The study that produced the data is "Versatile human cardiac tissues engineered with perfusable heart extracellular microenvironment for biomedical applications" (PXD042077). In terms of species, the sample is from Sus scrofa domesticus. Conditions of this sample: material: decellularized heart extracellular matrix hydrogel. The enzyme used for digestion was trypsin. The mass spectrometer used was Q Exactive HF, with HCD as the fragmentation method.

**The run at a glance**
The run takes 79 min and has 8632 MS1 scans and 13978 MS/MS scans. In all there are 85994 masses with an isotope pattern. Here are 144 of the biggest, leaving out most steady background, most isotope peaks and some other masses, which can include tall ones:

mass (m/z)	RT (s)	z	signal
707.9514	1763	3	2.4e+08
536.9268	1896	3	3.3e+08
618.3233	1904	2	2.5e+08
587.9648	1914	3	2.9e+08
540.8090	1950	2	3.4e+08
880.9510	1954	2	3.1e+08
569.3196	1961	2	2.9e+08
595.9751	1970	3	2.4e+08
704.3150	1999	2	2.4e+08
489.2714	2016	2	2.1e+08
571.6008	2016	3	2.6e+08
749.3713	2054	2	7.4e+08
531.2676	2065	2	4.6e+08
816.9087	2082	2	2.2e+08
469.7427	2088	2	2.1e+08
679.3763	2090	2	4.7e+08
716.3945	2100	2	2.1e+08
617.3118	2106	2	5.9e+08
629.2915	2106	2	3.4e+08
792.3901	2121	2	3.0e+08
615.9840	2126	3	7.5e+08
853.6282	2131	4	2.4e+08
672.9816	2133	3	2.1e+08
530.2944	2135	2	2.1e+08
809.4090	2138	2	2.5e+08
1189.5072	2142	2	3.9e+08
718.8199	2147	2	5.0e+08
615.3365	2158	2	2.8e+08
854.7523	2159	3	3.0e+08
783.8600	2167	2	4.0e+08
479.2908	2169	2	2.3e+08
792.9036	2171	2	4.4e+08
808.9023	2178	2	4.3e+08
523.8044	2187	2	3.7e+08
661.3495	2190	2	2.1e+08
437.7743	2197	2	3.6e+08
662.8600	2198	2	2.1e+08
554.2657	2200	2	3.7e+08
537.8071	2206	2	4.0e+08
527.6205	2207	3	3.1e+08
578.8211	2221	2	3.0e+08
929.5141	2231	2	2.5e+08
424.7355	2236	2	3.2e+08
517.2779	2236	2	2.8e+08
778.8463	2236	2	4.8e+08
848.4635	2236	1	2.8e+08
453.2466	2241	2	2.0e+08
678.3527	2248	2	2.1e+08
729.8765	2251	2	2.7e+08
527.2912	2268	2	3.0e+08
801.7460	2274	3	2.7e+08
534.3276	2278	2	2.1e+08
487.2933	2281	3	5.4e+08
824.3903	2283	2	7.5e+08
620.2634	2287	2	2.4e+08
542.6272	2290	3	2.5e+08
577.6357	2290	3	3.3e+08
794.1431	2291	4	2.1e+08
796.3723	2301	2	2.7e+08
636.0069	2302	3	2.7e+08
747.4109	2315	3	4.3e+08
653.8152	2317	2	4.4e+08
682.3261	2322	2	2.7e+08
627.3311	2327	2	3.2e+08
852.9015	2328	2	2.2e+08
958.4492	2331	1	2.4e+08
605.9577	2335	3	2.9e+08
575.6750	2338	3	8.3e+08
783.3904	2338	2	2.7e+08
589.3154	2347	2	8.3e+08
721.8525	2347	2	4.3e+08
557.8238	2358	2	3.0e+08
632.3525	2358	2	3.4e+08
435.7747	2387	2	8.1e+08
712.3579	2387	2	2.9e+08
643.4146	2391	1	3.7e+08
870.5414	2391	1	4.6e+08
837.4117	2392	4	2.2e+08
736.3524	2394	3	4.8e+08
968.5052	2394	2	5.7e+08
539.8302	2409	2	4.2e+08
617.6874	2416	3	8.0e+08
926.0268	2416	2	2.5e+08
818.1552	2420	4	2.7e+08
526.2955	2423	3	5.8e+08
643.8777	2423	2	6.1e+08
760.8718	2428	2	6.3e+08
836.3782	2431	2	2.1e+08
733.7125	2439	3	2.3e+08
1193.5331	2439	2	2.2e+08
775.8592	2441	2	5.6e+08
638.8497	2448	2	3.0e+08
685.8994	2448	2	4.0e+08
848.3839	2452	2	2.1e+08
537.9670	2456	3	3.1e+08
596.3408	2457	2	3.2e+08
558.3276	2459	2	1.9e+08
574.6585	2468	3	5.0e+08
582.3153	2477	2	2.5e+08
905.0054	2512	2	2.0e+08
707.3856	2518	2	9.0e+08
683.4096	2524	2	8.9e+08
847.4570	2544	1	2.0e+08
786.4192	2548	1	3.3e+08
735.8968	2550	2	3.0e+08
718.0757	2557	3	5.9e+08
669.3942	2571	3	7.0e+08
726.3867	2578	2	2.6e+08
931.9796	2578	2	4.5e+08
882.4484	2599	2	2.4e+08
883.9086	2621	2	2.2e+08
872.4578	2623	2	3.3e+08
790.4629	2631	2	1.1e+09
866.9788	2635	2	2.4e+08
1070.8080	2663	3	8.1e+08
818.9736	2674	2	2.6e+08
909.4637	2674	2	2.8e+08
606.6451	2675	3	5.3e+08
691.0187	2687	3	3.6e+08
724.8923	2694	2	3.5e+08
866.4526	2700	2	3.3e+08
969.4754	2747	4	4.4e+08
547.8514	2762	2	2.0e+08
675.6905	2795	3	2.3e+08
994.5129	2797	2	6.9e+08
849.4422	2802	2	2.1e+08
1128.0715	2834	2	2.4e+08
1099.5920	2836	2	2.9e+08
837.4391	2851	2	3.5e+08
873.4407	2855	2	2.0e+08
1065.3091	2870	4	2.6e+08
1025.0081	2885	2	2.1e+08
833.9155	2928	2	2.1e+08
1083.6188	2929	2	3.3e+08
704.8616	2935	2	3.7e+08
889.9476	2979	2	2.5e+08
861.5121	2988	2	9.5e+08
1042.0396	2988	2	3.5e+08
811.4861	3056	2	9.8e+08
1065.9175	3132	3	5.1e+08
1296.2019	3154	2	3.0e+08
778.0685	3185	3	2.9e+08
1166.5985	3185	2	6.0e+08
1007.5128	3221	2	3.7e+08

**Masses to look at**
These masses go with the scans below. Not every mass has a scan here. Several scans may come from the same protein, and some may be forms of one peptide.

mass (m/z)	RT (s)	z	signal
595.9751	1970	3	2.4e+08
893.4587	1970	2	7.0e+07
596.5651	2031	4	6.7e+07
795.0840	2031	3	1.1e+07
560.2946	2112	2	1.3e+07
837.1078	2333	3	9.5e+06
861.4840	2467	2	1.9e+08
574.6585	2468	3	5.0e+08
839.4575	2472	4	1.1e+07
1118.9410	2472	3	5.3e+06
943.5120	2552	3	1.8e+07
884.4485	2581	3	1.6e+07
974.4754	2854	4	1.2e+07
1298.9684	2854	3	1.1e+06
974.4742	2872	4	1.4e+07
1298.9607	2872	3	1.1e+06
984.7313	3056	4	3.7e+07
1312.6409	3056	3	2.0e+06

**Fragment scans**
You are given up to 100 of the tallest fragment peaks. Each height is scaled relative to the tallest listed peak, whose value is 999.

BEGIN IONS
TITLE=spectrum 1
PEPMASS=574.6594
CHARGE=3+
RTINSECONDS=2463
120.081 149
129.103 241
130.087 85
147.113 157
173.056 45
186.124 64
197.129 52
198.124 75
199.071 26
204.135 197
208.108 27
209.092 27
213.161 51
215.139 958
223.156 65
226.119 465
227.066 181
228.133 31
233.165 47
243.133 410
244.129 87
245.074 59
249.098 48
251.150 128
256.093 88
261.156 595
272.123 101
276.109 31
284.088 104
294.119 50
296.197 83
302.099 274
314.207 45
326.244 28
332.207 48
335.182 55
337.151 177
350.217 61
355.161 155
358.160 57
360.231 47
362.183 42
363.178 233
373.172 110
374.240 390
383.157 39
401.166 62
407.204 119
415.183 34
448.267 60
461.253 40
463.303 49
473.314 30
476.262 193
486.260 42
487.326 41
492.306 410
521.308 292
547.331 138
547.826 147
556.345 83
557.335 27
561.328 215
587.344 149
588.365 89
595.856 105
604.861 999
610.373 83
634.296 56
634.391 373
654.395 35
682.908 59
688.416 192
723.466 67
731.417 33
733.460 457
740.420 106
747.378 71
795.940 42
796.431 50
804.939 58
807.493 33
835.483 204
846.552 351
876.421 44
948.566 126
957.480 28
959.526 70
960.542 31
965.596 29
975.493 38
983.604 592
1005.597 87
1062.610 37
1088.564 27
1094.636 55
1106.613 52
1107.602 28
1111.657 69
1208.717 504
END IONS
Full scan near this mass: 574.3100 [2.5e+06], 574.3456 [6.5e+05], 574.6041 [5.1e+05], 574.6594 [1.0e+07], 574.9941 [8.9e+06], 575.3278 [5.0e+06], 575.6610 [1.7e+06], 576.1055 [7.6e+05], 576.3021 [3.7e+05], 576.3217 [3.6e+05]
Candidates:
1. IEDGVPQHLVLFLGGK - 99%
Source protein: Collagen alpha-3(VI) chain (COL6A3, A0A8D0XST9)
Fragment matches: {"immonium F": 120.081, "y1-H2O": 129.103, "y1-NH3": 130.087, "y1": 147.113, "int(DG)": 173.056, "y2-H2O": 186.124, "int(VP)": 197.129, "int(PQ-CO)": 198.124, "y2": 204.135, "int(LV)": 213.161, "a2": 215.139, "int(HL-CO)": 223.156, "int(PQ)": 226.119, "int(LGG)": 228.133, "b2": 243.133, "y3-NH3": 244.129, "int(HL)": 251.150, "y3": 261.156, "int(DGV)": 272.123, "int(EDG-H2O)": 284.088, "int(EDG)": 302.099, "int(LVL)": 326.244, "int(HLV)": 350.217, "b3": 358.160, "int(VLF)": 360.231, "int(PQH)": 363.178, "y4": 374.240, "int(EDGV)": 401.166, "b4": 415.183, "int(HLVL)": 463.303, "int(LVLF)": 473.314, "int(PQHL)": 476.262, "y9 2+": 492.306, "y5": 521.308, "y10-NH3 2+": 547.826, "y11 2+": 604.861, "y6": 634.391, "y12 2+": 654.395, "y13 2+": 682.908, "int(PQHLVL)": 688.416, "b13 2+": 731.417, "y7": 733.460, "y14 2+": 740.420, "y15-H2O 2+": 795.940, "y15-NH3 2+": 796.431, "y15 2+": 804.939, "y8": 846.552, "b8": 876.421, "y9": 983.604, "b10": 1088.564, "y10-NH3": 1094.636, "y10": 1111.657, "y11": 1208.717}

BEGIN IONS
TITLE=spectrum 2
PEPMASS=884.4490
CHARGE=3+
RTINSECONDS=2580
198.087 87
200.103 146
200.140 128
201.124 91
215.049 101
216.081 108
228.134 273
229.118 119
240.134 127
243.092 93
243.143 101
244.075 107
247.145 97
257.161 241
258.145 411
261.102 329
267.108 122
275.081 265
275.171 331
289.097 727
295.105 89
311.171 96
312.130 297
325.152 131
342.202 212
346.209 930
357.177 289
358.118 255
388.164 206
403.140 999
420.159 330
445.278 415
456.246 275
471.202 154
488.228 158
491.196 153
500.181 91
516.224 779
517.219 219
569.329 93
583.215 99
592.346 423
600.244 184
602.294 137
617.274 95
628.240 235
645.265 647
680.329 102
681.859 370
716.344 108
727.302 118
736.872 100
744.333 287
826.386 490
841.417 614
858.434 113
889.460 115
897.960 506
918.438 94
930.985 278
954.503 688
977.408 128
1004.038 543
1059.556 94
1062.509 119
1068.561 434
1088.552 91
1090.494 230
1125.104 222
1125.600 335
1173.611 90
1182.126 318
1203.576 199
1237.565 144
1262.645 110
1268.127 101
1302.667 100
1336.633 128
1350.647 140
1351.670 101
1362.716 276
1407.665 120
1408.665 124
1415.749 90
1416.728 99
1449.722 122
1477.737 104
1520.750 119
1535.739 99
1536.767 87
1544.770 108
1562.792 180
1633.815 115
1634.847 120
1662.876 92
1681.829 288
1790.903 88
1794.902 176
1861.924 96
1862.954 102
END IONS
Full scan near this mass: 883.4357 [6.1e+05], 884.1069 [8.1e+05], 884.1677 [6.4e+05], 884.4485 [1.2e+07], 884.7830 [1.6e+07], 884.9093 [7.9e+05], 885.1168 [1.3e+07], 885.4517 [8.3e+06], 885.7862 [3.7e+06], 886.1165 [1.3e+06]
Candidates:
1. [Carbamidomethyl]-AC[Carbamidomethyl]NLEVILGFDGSRDQNIFVAQK - 80%
Source protein: Collagen alpha-3(VI) chain (COL6A3, A0A8D0XST9), if the peptide is right
Fragment matches: {"int(AQ)": 200.103, "int(NL-CO)": 200.140, "int(EV-CO)": 201.124, "int(NL)": 228.134, "int(EV)": 229.118, "int(FV)": 247.145, "y2-H2O": 257.161, "y2-NH3": 258.145, "a2": 261.102, "int(C[Carbamidomethyl]N)": 275.081, "y2": 275.171, "b2": 289.097, "int(LEV)": 342.202, "y3": 346.209, "int(NLE)": 357.177, "int(C[Carbamidomethyl]NL)": 388.164, "b3": 403.140, "y4": 445.278, "int(NLEV)": 456.246, "a4": 488.228, "b4": 516.224, "y5": 592.346, "a5": 617.274, "b5-NH3": 628.240, "b5": 645.265, "y12 2+": 681.859, "a6": 716.344, "b6-NH3": 727.302, "b6": 744.333, "y15 2+": 841.417, "y16 2+": 897.960, "y17 2+": 954.503, "y18 2+": 1004.038, "y19-H2O 2+": 1059.556, "y19 2+": 1068.561, "y20 2+": 1125.104, "y20 2+ isotope": 1125.600, "y21-NH3 2+": 1173.611, "y21 2+": 1182.126, "y12": 1362.716, "y13": 1477.737, "y15": 1681.829, "y16": 1794.902}

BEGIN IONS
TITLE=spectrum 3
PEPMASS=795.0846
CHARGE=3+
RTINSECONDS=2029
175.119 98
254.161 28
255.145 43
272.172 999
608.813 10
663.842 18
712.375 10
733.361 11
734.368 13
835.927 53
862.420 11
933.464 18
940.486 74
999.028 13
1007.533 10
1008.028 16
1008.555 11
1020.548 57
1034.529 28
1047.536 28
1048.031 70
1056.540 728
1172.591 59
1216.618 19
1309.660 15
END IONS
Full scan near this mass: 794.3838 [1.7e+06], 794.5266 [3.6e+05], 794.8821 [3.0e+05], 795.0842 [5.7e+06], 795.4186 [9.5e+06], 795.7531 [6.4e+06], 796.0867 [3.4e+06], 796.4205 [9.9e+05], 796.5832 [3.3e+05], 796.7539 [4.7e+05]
Candidates:
1. LGVGDRNIDRTELQTITNDPR - 90%
Source protein: Collagen alpha-3(VI) chain (COL6A3, A0A8D0XST9)
Fragment matches: {"y1": 175.119, "y2-H2O": 254.161, "y2-NH3": 255.145, "y2": 272.172, "b12 2+": 663.842, "b7": 712.375, "b9": 940.486, "b18 2+": 999.028, "b19-H2O 2+": 1047.536, "b19-NH3 2+": 1048.031, "b19 2+": 1056.540, "b12-NH3": 1309.660}

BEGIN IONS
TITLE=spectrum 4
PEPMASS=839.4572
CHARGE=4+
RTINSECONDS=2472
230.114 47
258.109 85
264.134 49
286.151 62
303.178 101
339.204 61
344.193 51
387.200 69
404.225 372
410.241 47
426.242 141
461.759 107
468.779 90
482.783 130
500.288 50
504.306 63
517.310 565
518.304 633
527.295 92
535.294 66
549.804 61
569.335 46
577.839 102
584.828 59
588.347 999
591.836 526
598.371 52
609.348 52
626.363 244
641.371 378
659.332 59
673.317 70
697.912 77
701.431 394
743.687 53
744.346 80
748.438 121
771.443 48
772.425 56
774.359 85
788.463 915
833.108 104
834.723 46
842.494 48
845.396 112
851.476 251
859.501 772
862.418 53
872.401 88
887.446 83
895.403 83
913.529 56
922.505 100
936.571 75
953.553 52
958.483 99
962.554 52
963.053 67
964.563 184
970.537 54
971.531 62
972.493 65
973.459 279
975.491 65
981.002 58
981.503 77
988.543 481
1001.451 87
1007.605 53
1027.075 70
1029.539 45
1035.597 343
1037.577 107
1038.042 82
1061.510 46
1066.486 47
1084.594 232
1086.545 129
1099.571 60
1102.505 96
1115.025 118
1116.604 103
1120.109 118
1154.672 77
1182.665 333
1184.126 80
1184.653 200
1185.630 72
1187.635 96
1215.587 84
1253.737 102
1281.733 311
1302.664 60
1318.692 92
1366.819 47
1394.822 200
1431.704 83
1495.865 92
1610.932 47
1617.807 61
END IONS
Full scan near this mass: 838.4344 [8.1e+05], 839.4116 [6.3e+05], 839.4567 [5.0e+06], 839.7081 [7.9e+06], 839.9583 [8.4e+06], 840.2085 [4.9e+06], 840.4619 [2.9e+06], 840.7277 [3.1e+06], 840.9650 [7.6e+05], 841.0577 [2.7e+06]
Candidates:
1. LEQRVPQIAFVITGGKSVEDAQEASLALTQR - 99%
Source protein: Collagen alpha-3(VI) chain (COL6A3, A0A8D0XST9)
Fragment matches: {"int(TQ)": 230.114, "int(EQ)": 258.109, "y2-NH3": 286.151, "y2": 303.178, "int(PQI)": 339.204, "int(TGGK)": 344.193, "y3-NH3": 387.200, "y3": 404.225, "int(PQIA)": 410.241, "b7 2+": 426.242, "b8 2+": 482.783, "y4-NH3": 500.288, "y4": 517.310, "b9 2+": 518.304, "b4": 527.295, "y10-H2O 2+": 549.804, "y5": 588.347, "b10 2+": 591.836, "a5": 598.371, "b5": 626.363, "b11 2+": 641.371, "b12 2+": 697.912, "y6": 701.431, "b13 2+": 748.438, "y7-NH3": 771.443, "y7": 788.463, "b7": 851.476, "y8": 859.501, "b18-H2O 2+": 953.553, "b18 2+": 962.554, "b18 2+ isotope": 963.053, "b8": 964.563, "y9-H2O": 970.537, "y19-NH3 2+": 972.493, "y19 2+": 981.002, "y19 2+ isotope": 981.503, "y9": 988.543, "a9": 1007.605, "b19 2+": 1027.075, "b9": 1035.597, "b20 2+": 1084.594, "y10-NH3": 1099.571, "y10": 1116.604, "b21 2+": 1120.109, "a10": 1154.672, "b10": 1182.665, "y11": 1187.635, "a11": 1253.737, "b11": 1281.733, "y12": 1302.664, "b25-H2O 2+": 1318.692, "a12": 1366.819, "b12": 1394.822, "y13": 1431.704, "b13": 1495.865, "y15": 1617.807}

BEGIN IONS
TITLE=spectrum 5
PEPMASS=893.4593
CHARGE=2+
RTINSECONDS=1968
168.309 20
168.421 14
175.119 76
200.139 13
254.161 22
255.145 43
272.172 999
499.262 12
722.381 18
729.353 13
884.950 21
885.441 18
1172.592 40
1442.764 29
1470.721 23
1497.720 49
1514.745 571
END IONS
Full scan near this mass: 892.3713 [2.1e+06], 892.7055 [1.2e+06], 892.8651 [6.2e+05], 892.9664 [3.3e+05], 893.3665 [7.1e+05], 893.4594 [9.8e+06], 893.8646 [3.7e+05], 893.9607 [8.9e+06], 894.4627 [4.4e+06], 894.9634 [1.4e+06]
Candidates:
1. NIDRTELQTITNDPR - 90%
Source protein: Collagen alpha-3(VI) chain (COL6A3, A0A8D0XST9)
Fragment matches: {"y1": 175.119, "a2": 200.139, "y2-H2O": 254.161, "y2-NH3": 255.145, "y2": 272.172, "b4": 499.262, "y12 2+": 722.381, "b6": 729.353, "prec-NH3 2+": 884.950, "b13-NH3": 1497.720, "b13": 1514.745}

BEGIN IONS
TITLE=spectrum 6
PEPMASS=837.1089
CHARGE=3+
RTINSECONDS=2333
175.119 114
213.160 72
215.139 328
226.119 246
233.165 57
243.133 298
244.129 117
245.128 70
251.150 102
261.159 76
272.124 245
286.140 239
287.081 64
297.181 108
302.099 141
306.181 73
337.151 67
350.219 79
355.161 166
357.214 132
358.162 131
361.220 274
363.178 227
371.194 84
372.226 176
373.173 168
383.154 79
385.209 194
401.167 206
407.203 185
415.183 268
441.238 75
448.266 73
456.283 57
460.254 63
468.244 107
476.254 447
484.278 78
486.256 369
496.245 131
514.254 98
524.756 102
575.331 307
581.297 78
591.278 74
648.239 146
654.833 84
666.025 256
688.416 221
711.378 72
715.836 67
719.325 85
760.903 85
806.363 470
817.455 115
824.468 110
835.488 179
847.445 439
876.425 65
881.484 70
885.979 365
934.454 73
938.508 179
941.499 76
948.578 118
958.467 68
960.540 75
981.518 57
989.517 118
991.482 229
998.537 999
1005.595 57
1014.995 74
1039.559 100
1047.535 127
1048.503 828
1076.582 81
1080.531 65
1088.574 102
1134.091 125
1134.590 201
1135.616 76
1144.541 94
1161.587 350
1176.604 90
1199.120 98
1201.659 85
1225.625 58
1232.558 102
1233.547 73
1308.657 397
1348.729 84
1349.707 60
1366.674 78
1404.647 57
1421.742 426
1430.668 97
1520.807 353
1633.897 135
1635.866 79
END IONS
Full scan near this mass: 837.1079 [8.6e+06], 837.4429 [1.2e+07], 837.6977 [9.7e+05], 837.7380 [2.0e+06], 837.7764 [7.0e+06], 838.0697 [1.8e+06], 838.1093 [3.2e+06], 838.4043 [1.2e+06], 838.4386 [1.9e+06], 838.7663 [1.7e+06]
Compared with scan 1, this peptide measures about 787.35 Da heavier. Shared peaks include scan 1's b2, b3, b4, b8 and b10. Moved by the same mass: that scan's y1 to 934.454 (y8 here), y2 to 991.482 (y9 here), y3 to 1048.503 (y10 here), y4 to 1161.587 (y11 here), y5 to 1308.657 (y12 here).
Candidates:
1. IEDGVPQHLVLFLGGKSQDDVSR - 99%
Source protein: Collagen alpha-3(VI) chain (COL6A3, A0A8D0XST9)
Fragment matches: {"y1": 175.119, "int(LV)": 213.160, "a2": 215.139, "int(PQ)": 226.119, "int(LF-CO)": 233.165, "b2": 243.133, "y2-NH3": 245.128, "int(HL)": 251.150, "int(LF)": 261.159, "int(DGV)": 272.124, "int(EDG)": 302.099, "int(HLV)": 350.219, "b3": 358.162, "y3": 361.220, "int(PQH)": 363.178, "int(EDGV)": 401.167, "b4": 415.183, "b9-H2O 2+": 486.256, "y9 2+": 496.245, "b5": 514.254, "y10 2+": 524.756, "int(PQHLV)": 575.331, "y11 2+": 581.297, "y5": 591.278, "y12 2+": 654.833, "int(PQHLVL)": 688.416, "y13 2+": 711.378, "y14 2+": 760.903, "y7": 806.363, "y15 2+": 817.455, "b8": 876.425, "y16 2+": 885.979, "y8": 934.454, "y17-NH3 2+": 941.499, "b9": 989.517, "y9": 991.482, "y18 2+": 998.537, "y19-NH3 2+": 1039.559, "y10": 1048.503, "y20 2+": 1076.582, "b10": 1088.574, "y21 2+": 1134.091, "y21 2+ isotope": 1134.590, "y11": 1161.587, "b11": 1201.659, "y12": 1308.657, "b12": 1348.729, "y13": 1421.742, "y14": 1520.807, "y15": 1633.897}

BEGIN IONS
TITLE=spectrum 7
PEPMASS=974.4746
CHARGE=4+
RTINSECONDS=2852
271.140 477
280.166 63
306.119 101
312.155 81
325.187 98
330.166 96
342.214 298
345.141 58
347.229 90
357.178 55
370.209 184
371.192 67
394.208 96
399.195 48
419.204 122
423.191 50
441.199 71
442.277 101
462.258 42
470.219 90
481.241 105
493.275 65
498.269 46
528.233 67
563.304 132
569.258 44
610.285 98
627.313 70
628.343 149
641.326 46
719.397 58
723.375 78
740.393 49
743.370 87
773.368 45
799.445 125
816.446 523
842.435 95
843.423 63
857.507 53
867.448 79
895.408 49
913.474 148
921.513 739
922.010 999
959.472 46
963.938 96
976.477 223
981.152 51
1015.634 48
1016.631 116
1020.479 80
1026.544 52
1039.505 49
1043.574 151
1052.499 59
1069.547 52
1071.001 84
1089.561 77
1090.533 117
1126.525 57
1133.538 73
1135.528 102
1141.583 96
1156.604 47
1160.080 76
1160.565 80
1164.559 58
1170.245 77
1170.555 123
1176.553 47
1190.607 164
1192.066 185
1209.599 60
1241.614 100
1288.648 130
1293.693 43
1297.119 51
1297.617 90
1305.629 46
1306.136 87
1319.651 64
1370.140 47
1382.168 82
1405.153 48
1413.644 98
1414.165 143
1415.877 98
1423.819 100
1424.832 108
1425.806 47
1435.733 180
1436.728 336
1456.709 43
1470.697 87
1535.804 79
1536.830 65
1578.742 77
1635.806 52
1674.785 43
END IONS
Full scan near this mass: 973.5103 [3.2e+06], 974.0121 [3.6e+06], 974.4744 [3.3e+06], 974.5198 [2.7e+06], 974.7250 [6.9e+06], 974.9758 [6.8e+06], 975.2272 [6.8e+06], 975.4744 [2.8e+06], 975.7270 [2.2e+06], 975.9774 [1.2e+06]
Candidates:
1. VGNVQELSELSEQVLETLHDAM[Oxidation]HETLC[Carbamidomethyl]PGVTDISK - 99%
Source protein: Collagen alpha-3(VI) chain (COL6A3, A0A8D0XST9)
Fragment matches: {"b3": 271.140, "int(ELS-H2O)": 312.155, "int(ELS)": 330.166, "a4": 342.214, "int(SEQ)": 345.141, "y3": 347.229, "int(VQE)": 357.178, "b4": 370.209, "int(QEL)": 371.192, "y4": 462.258, "b5-NH3": 481.241, "b5": 498.269, "y5": 563.304, "b6-NH3": 610.285, "b6": 627.313, "y7": 719.397, "b7": 740.393, "y8": 816.446, "y16 2+": 895.408, "y17 2+": 963.938, "y9": 976.477, "y18 2+": 1020.479, "y28 3+": 1052.499, "b10": 1069.547, "y19 2+": 1071.001, "y10": 1089.561, "y20-H2O 2+": 1126.525, "y20 2+": 1135.528, "y11": 1190.607, "y21 2+": 1192.066, "y23-NH3 2+": 1297.119, "y23-NH3 2+ isotope": 1297.617, "y23 2+": 1305.629, "y23 2+ isotope": 1306.136, "y12": 1319.651, "y24 2+": 1370.140, "y25-NH3 2+": 1405.153, "y13": 1456.709, "y15": 1674.785}

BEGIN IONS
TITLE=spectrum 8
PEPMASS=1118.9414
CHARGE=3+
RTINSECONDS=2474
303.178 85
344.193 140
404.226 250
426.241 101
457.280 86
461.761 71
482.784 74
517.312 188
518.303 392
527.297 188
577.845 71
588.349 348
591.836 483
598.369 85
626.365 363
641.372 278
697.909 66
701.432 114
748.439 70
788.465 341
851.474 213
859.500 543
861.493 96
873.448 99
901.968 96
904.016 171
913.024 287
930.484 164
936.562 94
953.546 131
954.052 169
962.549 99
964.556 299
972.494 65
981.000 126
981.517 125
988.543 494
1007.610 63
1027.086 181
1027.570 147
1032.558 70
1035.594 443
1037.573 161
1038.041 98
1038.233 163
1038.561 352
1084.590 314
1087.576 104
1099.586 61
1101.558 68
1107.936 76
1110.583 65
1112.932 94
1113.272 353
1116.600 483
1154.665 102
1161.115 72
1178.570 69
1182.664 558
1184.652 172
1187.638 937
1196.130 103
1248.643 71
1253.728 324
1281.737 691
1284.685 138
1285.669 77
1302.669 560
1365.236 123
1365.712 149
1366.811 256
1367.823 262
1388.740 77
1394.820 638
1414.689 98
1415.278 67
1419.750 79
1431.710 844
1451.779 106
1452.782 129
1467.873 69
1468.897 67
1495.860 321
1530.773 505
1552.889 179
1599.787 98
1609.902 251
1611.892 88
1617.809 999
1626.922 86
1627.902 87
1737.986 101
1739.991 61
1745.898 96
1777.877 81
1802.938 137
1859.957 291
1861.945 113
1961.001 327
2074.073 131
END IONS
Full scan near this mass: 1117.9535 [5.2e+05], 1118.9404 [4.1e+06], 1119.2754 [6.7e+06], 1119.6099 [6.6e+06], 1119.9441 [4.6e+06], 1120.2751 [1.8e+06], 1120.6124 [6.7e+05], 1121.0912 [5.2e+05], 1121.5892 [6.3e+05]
The same neutral mass as scan 4, in a different charge state and at about the same time. Shared peaks include that scan's y8, y9, y10, y11, y12, y13, y15 and y19 2+.
Candidates:
1. LEQRVPQIAFVITGGKSVEDAQEASLALTQR - 99%
Source protein: Collagen alpha-3(VI) chain (COL6A3, A0A8D0XST9)
Fragment matches: {"y2": 303.178, "int(TGGK)": 344.193, "y3": 404.226, "b7 2+": 426.241, "b8 2+": 482.784, "y4": 517.312, "b9 2+": 518.303, "b4": 527.297, "y5": 588.349, "b10 2+": 591.836, "a5": 598.369, "b5": 626.365, "b11 2+": 641.372, "b12 2+": 697.909, "y6": 701.432, "b13 2+": 748.439, "y7": 788.465, "b7": 851.474, "y8": 859.500, "y16 2+": 873.448, "y17 2+": 901.968, "b17-H2O 2+": 904.016, "b17 2+": 913.024, "y18 2+": 930.484, "a8": 936.562, "b18-H2O 2+": 953.546, "b18-NH3 2+": 954.052, "b18 2+": 962.549, "b8": 964.556, "y19-NH3 2+": 972.494, "y19 2+": 981.000, "y9": 988.543, "b19 2+": 1027.086, "b9": 1035.594, "y29 3+": 1038.233, "y29 3+ isotope": 1038.561, "b20 2+": 1084.590, "y10-NH3": 1099.586, "prec-H2O 3+": 1112.932, "prec-NH3 3+": 1113.272, "y10": 1116.600, "a10": 1154.665, "b10": 1182.664, "y11": 1187.638, "y23 2+": 1196.130, "b23 2+": 1248.643, "b11": 1281.737, "y12": 1302.669, "y26 2+": 1365.236, "b12": 1394.820, "y13-NH3": 1414.689, "b27 2+": 1419.750, "y13": 1431.710, "a13": 1467.873, "b13": 1495.860, "y14": 1530.773, "b14": 1552.889, "y15-H2O": 1599.787, "b15": 1609.902, "y15": 1617.809, "b16": 1737.986, "y16": 1745.898, "y17": 1802.938, "y18": 1859.957, "y19": 1961.001, "y20": 2074.073}

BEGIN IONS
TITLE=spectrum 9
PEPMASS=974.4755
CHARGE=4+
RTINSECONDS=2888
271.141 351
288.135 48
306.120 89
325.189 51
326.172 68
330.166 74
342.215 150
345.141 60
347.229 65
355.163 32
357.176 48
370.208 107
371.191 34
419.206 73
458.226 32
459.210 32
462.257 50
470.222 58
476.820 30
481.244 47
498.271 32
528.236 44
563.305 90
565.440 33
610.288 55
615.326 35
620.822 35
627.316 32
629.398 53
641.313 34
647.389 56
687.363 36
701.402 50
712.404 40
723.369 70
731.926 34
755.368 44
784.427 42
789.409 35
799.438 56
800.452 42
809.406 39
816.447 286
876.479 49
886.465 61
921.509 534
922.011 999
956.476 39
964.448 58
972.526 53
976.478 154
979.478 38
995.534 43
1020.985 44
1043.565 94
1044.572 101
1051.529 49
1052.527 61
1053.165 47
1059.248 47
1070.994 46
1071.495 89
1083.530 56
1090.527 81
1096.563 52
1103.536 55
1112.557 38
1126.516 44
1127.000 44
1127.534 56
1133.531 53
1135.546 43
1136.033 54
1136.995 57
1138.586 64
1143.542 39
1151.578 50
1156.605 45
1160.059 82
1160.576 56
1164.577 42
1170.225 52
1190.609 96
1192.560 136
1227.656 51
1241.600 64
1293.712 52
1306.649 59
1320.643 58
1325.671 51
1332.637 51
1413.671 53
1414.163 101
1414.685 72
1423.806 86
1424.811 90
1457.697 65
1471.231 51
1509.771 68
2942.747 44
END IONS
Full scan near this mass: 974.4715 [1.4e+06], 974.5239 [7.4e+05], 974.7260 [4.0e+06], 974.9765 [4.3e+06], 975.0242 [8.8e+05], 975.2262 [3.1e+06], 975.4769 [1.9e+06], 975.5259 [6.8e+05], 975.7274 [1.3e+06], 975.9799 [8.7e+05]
The same precursor as scan 7. Recurring here: that scan's b6, y3, y4, y5, y8, y9, y11 and y19 2+.
Candidates:
1. VGNVQELSELSEQVLETLHDAM[Oxidation]HETLC[Carbamidomethyl]PGVTDISK - 90%
Source protein: Collagen alpha-3(VI) chain (COL6A3, A0A8D0XST9)
Fragment matches: {"b3": 271.141, "int(ELS)": 330.166, "a4": 342.215, "int(SEQ)": 345.141, "y3": 347.229, "int(VQE)": 357.176, "b4": 370.208, "int(QEL)": 371.191, "int(QELS)": 458.226, "int(ELSE)": 459.210, "y4": 462.257, "int(PGVTD)": 470.222, "b5-NH3": 481.244, "b5": 498.271, "y5": 563.305, "b6-NH3": 610.288, "b6": 627.316, "b7-NH3": 723.369, "b8-H2O": 809.406, "y8": 816.447, "b9": 956.476, "y9": 976.478, "b10-H2O": 1051.529, "b10-NH3": 1052.527, "y19 2+": 1070.994, "y19 2+ isotope": 1071.495, "y20-H2O 2+": 1126.516, "y20-NH3 2+": 1127.000, "b11-H2O": 1138.586, "b11": 1156.605, "y11": 1190.609, "y22 2+": 1241.600, "b13": 1413.671, "b13 isotope": 1414.685}

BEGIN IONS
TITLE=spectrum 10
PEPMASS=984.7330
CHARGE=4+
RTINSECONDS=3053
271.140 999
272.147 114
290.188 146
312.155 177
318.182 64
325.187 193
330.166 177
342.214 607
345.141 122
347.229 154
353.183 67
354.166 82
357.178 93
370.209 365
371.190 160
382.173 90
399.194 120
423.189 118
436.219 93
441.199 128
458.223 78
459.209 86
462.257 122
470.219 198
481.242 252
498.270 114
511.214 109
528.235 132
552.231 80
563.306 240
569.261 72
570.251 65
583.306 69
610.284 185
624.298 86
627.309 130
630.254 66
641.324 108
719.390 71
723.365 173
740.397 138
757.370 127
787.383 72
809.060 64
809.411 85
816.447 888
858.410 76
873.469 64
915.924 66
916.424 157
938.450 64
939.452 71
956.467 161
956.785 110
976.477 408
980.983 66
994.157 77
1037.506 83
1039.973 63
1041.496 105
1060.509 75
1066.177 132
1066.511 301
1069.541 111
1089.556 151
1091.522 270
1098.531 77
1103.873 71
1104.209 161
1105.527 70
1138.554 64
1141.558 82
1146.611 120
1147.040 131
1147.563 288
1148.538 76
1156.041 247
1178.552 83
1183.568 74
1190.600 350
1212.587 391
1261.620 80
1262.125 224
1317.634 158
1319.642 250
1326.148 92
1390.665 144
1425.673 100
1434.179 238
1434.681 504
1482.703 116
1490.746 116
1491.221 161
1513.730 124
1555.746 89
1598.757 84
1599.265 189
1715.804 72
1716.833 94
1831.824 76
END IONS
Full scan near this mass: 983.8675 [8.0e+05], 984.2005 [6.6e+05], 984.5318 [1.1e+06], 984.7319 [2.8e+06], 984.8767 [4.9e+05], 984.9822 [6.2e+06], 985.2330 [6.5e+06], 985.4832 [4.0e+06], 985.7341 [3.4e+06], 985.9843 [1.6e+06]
Compared with scan 9, the neutral mass is about 41.03 Da heavier. Shared peaks include that scan's b6, b9, y3, y4, y5, y8, y9 and y11. Moved by the same mass, divided by the ion's charge: that scan's y19 2+ to 1091.522, y22 2+ to 1262.125.
Candidates:
1. VGNVQELSELSEQVLETLHDAMH[Carbamidomethyl]ETLC[Carbamidomethyl]PGVTDISK - 90%
Source protein: Collagen alpha-3(VI) chain (COL6A3, A0A8D0XST9)
Fragment matches: {"b3": 271.140, "int(ELS-H2O)": 312.155, "int(ELS)": 330.166, "a4": 342.214, "int(SEQ)": 345.141, "y3": 347.229, "b4-NH3": 353.183, "int(VQE)": 357.178, "b4": 370.209, "int(QEL)": 371.190, "int(QELS)": 458.223, "int(ELSE)": 459.209, "y4": 462.257, "b5-NH3": 481.242, "b5": 498.270, "y5": 563.306, "int(PGVTDI)": 583.306, "b6-NH3": 610.284, "b6": 627.309, "y7": 719.390, "b7-NH3": 723.365, "b7": 740.397, "y13 2+": 757.370, "b8-H2O": 809.411, "y8": 816.447, "y15 2+": 858.410, "y16 2+": 915.924, "b9-H2O": 938.450, "b9-NH3": 939.452, "b9": 956.467, "y9": 976.477, "y26 3+": 994.157, "y28 3+": 1066.177, "y28 3+ isotope": 1066.511, "b10": 1069.541, "y10": 1089.556, "y19 2+": 1091.522, "y29 3+": 1103.873, "y29 3+ isotope": 1104.209, "y20-H2O 2+": 1147.040, "y20 2+": 1156.041, "y11": 1190.600, "y21 2+": 1212.587, "y22 2+": 1262.125, "y23-NH3 2+": 1317.634, "y12": 1319.642, "y23 2+": 1326.148, "y24 2+": 1390.665, "y25-NH3 2+": 1425.673, "y25 2+": 1434.179, "y25 2+ isotope": 1434.681, "y26 2+": 1490.746, "y13": 1513.730, "y28 2+": 1598.757, "y28 2+ isotope": 1599.265, "y15": 1715.804}

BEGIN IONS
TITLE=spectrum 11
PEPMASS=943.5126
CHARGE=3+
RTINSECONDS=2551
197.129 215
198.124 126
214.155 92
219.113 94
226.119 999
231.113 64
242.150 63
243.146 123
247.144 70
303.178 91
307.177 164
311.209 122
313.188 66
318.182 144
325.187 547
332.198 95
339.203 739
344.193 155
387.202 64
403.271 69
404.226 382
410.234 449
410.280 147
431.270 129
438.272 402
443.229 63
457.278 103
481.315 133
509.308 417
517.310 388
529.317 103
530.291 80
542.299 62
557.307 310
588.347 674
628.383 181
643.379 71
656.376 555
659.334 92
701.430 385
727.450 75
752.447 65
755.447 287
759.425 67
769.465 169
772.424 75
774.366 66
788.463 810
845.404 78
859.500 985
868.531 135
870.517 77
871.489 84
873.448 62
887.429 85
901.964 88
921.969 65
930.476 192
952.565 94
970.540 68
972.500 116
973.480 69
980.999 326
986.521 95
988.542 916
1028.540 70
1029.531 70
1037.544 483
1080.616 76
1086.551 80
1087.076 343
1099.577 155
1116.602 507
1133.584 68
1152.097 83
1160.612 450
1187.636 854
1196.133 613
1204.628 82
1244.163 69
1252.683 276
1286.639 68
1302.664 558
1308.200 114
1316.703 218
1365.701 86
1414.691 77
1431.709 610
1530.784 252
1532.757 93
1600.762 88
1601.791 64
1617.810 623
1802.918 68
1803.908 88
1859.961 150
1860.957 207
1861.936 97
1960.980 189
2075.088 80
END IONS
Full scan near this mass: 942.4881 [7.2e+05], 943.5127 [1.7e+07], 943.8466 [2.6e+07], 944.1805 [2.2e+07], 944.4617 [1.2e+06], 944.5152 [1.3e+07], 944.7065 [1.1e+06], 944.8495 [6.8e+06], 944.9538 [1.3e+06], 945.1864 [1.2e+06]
Against scan 4, the neutral mass is about 526.28 Da lighter. Shared peaks include scan 4's y8, y9, y10, y11, y12, y13, y15 and y19 2+. Shifted by that mass: scan 4's b7 to 325.187 (b3 here), b8 to 438.272 (b4 here), b9 to 509.308 (b5 here), b10 to 656.376 (b6 here), b11 to 755.447 (b7 here).
Candidates:
1. VPQIAFVITGGKSVEDAQEASLALTQR - 99%
Source protein: Collagen alpha-3(VI) chain (COL6A3, A0A8D0XST9)
Fragment matches: {"b2": 197.129, "int(PQ-CO)": 198.124, "int(QI-CO)": 214.155, "int(AF)": 219.113, "int(PQ)": 226.119, "int(QI)": 242.150, "int(GGK)": 243.146, "int(FV)": 247.144, "y2": 303.178, "b3-H2O": 307.177, "int(QIA)": 313.188, "int(AFV)": 318.182, "b3": 325.187, "int(IAF)": 332.198, "int(PQI)": 339.203, "int(TGGK)": 344.193, "y3-NH3": 387.202, "y3": 404.226, "b4": 438.272, "a5": 481.315, "b5": 509.308, "y4": 517.310, "int(PQIAF)": 557.307, "y5": 588.347, "a6": 628.383, "b6": 656.376, "y6": 701.430, "a7": 727.450, "b7": 755.447, "y7": 788.463, "y8": 859.500, "b8": 868.531, "y16 2+": 873.448, "y17 2+": 901.964, "y18-NH3 2+": 921.969, "y18 2+": 930.476, "y9-H2O": 970.540, "y19 2+": 980.999, "y9": 988.542, "y20-H2O 2+": 1028.540, "y20 2+": 1037.544, "y21 2+": 1087.076, "y10-NH3": 1099.577, "y10": 1116.602, "y22-NH3 2+": 1152.097, "y22 2+": 1160.612, "y11": 1187.636, "y23 2+": 1196.133, "y24-NH3 2+": 1244.163, "y24 2+": 1252.683, "y12": 1302.664, "y25-NH3 2+": 1308.200, "y25 2+": 1316.703, "y13-NH3": 1414.691, "y13": 1431.709, "y14": 1530.784, "y15": 1617.810, "y17": 1802.918, "y17 isotope": 1803.908, "y18": 1859.961, "y18 isotope": 1860.957, "y19": 1960.980}

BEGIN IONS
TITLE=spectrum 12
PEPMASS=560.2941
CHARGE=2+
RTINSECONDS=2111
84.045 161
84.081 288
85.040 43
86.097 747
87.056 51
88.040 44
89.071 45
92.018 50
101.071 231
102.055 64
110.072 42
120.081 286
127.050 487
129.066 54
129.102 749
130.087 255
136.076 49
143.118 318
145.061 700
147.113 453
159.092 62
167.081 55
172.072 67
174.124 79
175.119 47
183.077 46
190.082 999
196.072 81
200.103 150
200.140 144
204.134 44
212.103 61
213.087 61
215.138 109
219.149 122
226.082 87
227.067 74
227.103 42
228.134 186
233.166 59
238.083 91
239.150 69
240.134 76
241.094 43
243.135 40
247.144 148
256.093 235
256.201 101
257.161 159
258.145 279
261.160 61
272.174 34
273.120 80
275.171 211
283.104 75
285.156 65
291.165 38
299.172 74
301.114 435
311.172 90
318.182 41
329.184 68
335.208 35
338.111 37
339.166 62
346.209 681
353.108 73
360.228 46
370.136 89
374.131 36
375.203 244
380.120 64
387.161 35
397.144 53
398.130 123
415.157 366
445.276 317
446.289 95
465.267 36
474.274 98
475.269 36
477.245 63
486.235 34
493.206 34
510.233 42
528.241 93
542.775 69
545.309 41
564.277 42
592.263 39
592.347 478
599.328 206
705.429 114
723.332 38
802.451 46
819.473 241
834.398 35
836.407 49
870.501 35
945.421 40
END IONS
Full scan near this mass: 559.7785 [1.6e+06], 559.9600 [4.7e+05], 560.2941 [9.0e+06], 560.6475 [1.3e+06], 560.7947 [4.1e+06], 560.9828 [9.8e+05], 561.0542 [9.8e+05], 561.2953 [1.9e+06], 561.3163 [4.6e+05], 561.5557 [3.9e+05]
Candidates:
1. [Carbamidomethyl]-DQNIFVAQK - 80%
Source protein: Collagen alpha-3(VI) chain (COL6A3, A0A8D0XST9), if the peptide is right
Fragment matches: {"immonium Q-NH3": 84.045, "immonium K-NH3": 84.081, "immonium L/I": 86.097, "immonium N": 87.056, "immonium D": 88.040, "immonium Q": 101.071, "immonium F": 120.081, "y1-H2O": 129.102, "y1-NH3": 130.087, "a1": 145.061, "y1": 147.113, "int(AQ)": 200.103, "int(NI-CO)": 200.140, "int(FV-CO)": 219.149, "int(NI)": 228.134, "int(IF-CO)": 233.166, "int(FV)": 247.144, "y2-H2O": 257.161, "y2-NH3": 258.145, "int(IF)": 261.160, "a2": 273.120, "y2": 275.171, "b2-H2O": 283.104, "int(VAQ)": 299.172, "b2": 301.114, "int(FVA)": 318.182, "y3-NH3": 329.184, "y3": 346.209, "int(IFV)": 360.228, "int(NIF)": 375.203, "a3": 387.161, "b3-H2O": 397.144, "b3-NH3": 398.130, "b3": 415.157, "y4": 445.276, "y8 2+": 474.274, "b4-H2O": 510.233, "b4": 528.241, "y5": 592.347, "y6": 705.429, "y7-NH3": 802.451, "y7": 819.473}

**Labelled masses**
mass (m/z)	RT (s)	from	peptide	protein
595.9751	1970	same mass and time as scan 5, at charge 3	NIDRTELQTITNDPR	COL6A3
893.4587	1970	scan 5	NIDRTELQTITNDPR	COL6A3
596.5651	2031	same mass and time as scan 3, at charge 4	LGVGDRNIDRTELQTITNDPR	COL6A3
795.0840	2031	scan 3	LGVGDRNIDRTELQTITNDPR	COL6A3
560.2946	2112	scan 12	[Carbamidomethyl]-DQNIFVAQK (uncertain)	COL6A3, if the peptide is right
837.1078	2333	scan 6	IEDGVPQHLVLFLGGKSQDDVSR	COL6A3
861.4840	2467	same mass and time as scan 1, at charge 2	IEDGVPQHLVLFLGGK	COL6A3
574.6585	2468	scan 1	IEDGVPQHLVLFLGGK	COL6A3
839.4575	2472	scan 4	LEQRVPQIAFVITGGKSVEDAQEASLALTQR	COL6A3
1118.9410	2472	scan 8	LEQRVPQIAFVITGGKSVEDAQEASLALTQR	COL6A3
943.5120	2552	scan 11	VPQIAFVITGGKSVEDAQEASLALTQR	COL6A3
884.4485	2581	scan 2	[Carbamidomethyl]-AC[Carbamidomethyl]NLEVILGFDGSRDQNIFVAQK (uncertain)	COL6A3, if the peptide is right
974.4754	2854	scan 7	VGNVQELSELSEQVLETLHDAM[Oxidation]HETLC[Carbamidomethyl]PGVTDISK	COL6A3
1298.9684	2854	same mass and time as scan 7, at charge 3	VGNVQELSELSEQVLETLHDAM[Oxidation]HETLC[Carbamidomethyl]PGVTDISK	COL6A3
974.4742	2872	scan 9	VGNVQELSELSEQVLETLHDAM[Oxidation]HETLC[Carbamidomethyl]PGVTDISK	COL6A3
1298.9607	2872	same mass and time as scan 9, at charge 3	VGNVQELSELSEQVLETLHDAM[Oxidation]HETLC[Carbamidomethyl]PGVTDISK	COL6A3
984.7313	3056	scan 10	VGNVQELSELSEQVLETLHDAMH[Carbamidomethyl]ETLC[Carbamidomethyl]PGVTDISK	COL6A3
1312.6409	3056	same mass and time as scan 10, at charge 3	VGNVQELSELSEQVLETLHDAMH[Carbamidomethyl]ETLC[Carbamidomethyl]PGVTDISK	COL6A3

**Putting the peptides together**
- Scans 1, 3, 4, 5, 6, 7, 8, 9, 10 and 11: 7 peptides of Collagen alpha-3(VI) chain (COL6A3, A0A8D0XST9). These scans cover residues 1535-1557, 1570-1590, 1738-1768 and 1798-1832 of its 3191 residues. Scans 2 and 12 may belong here too.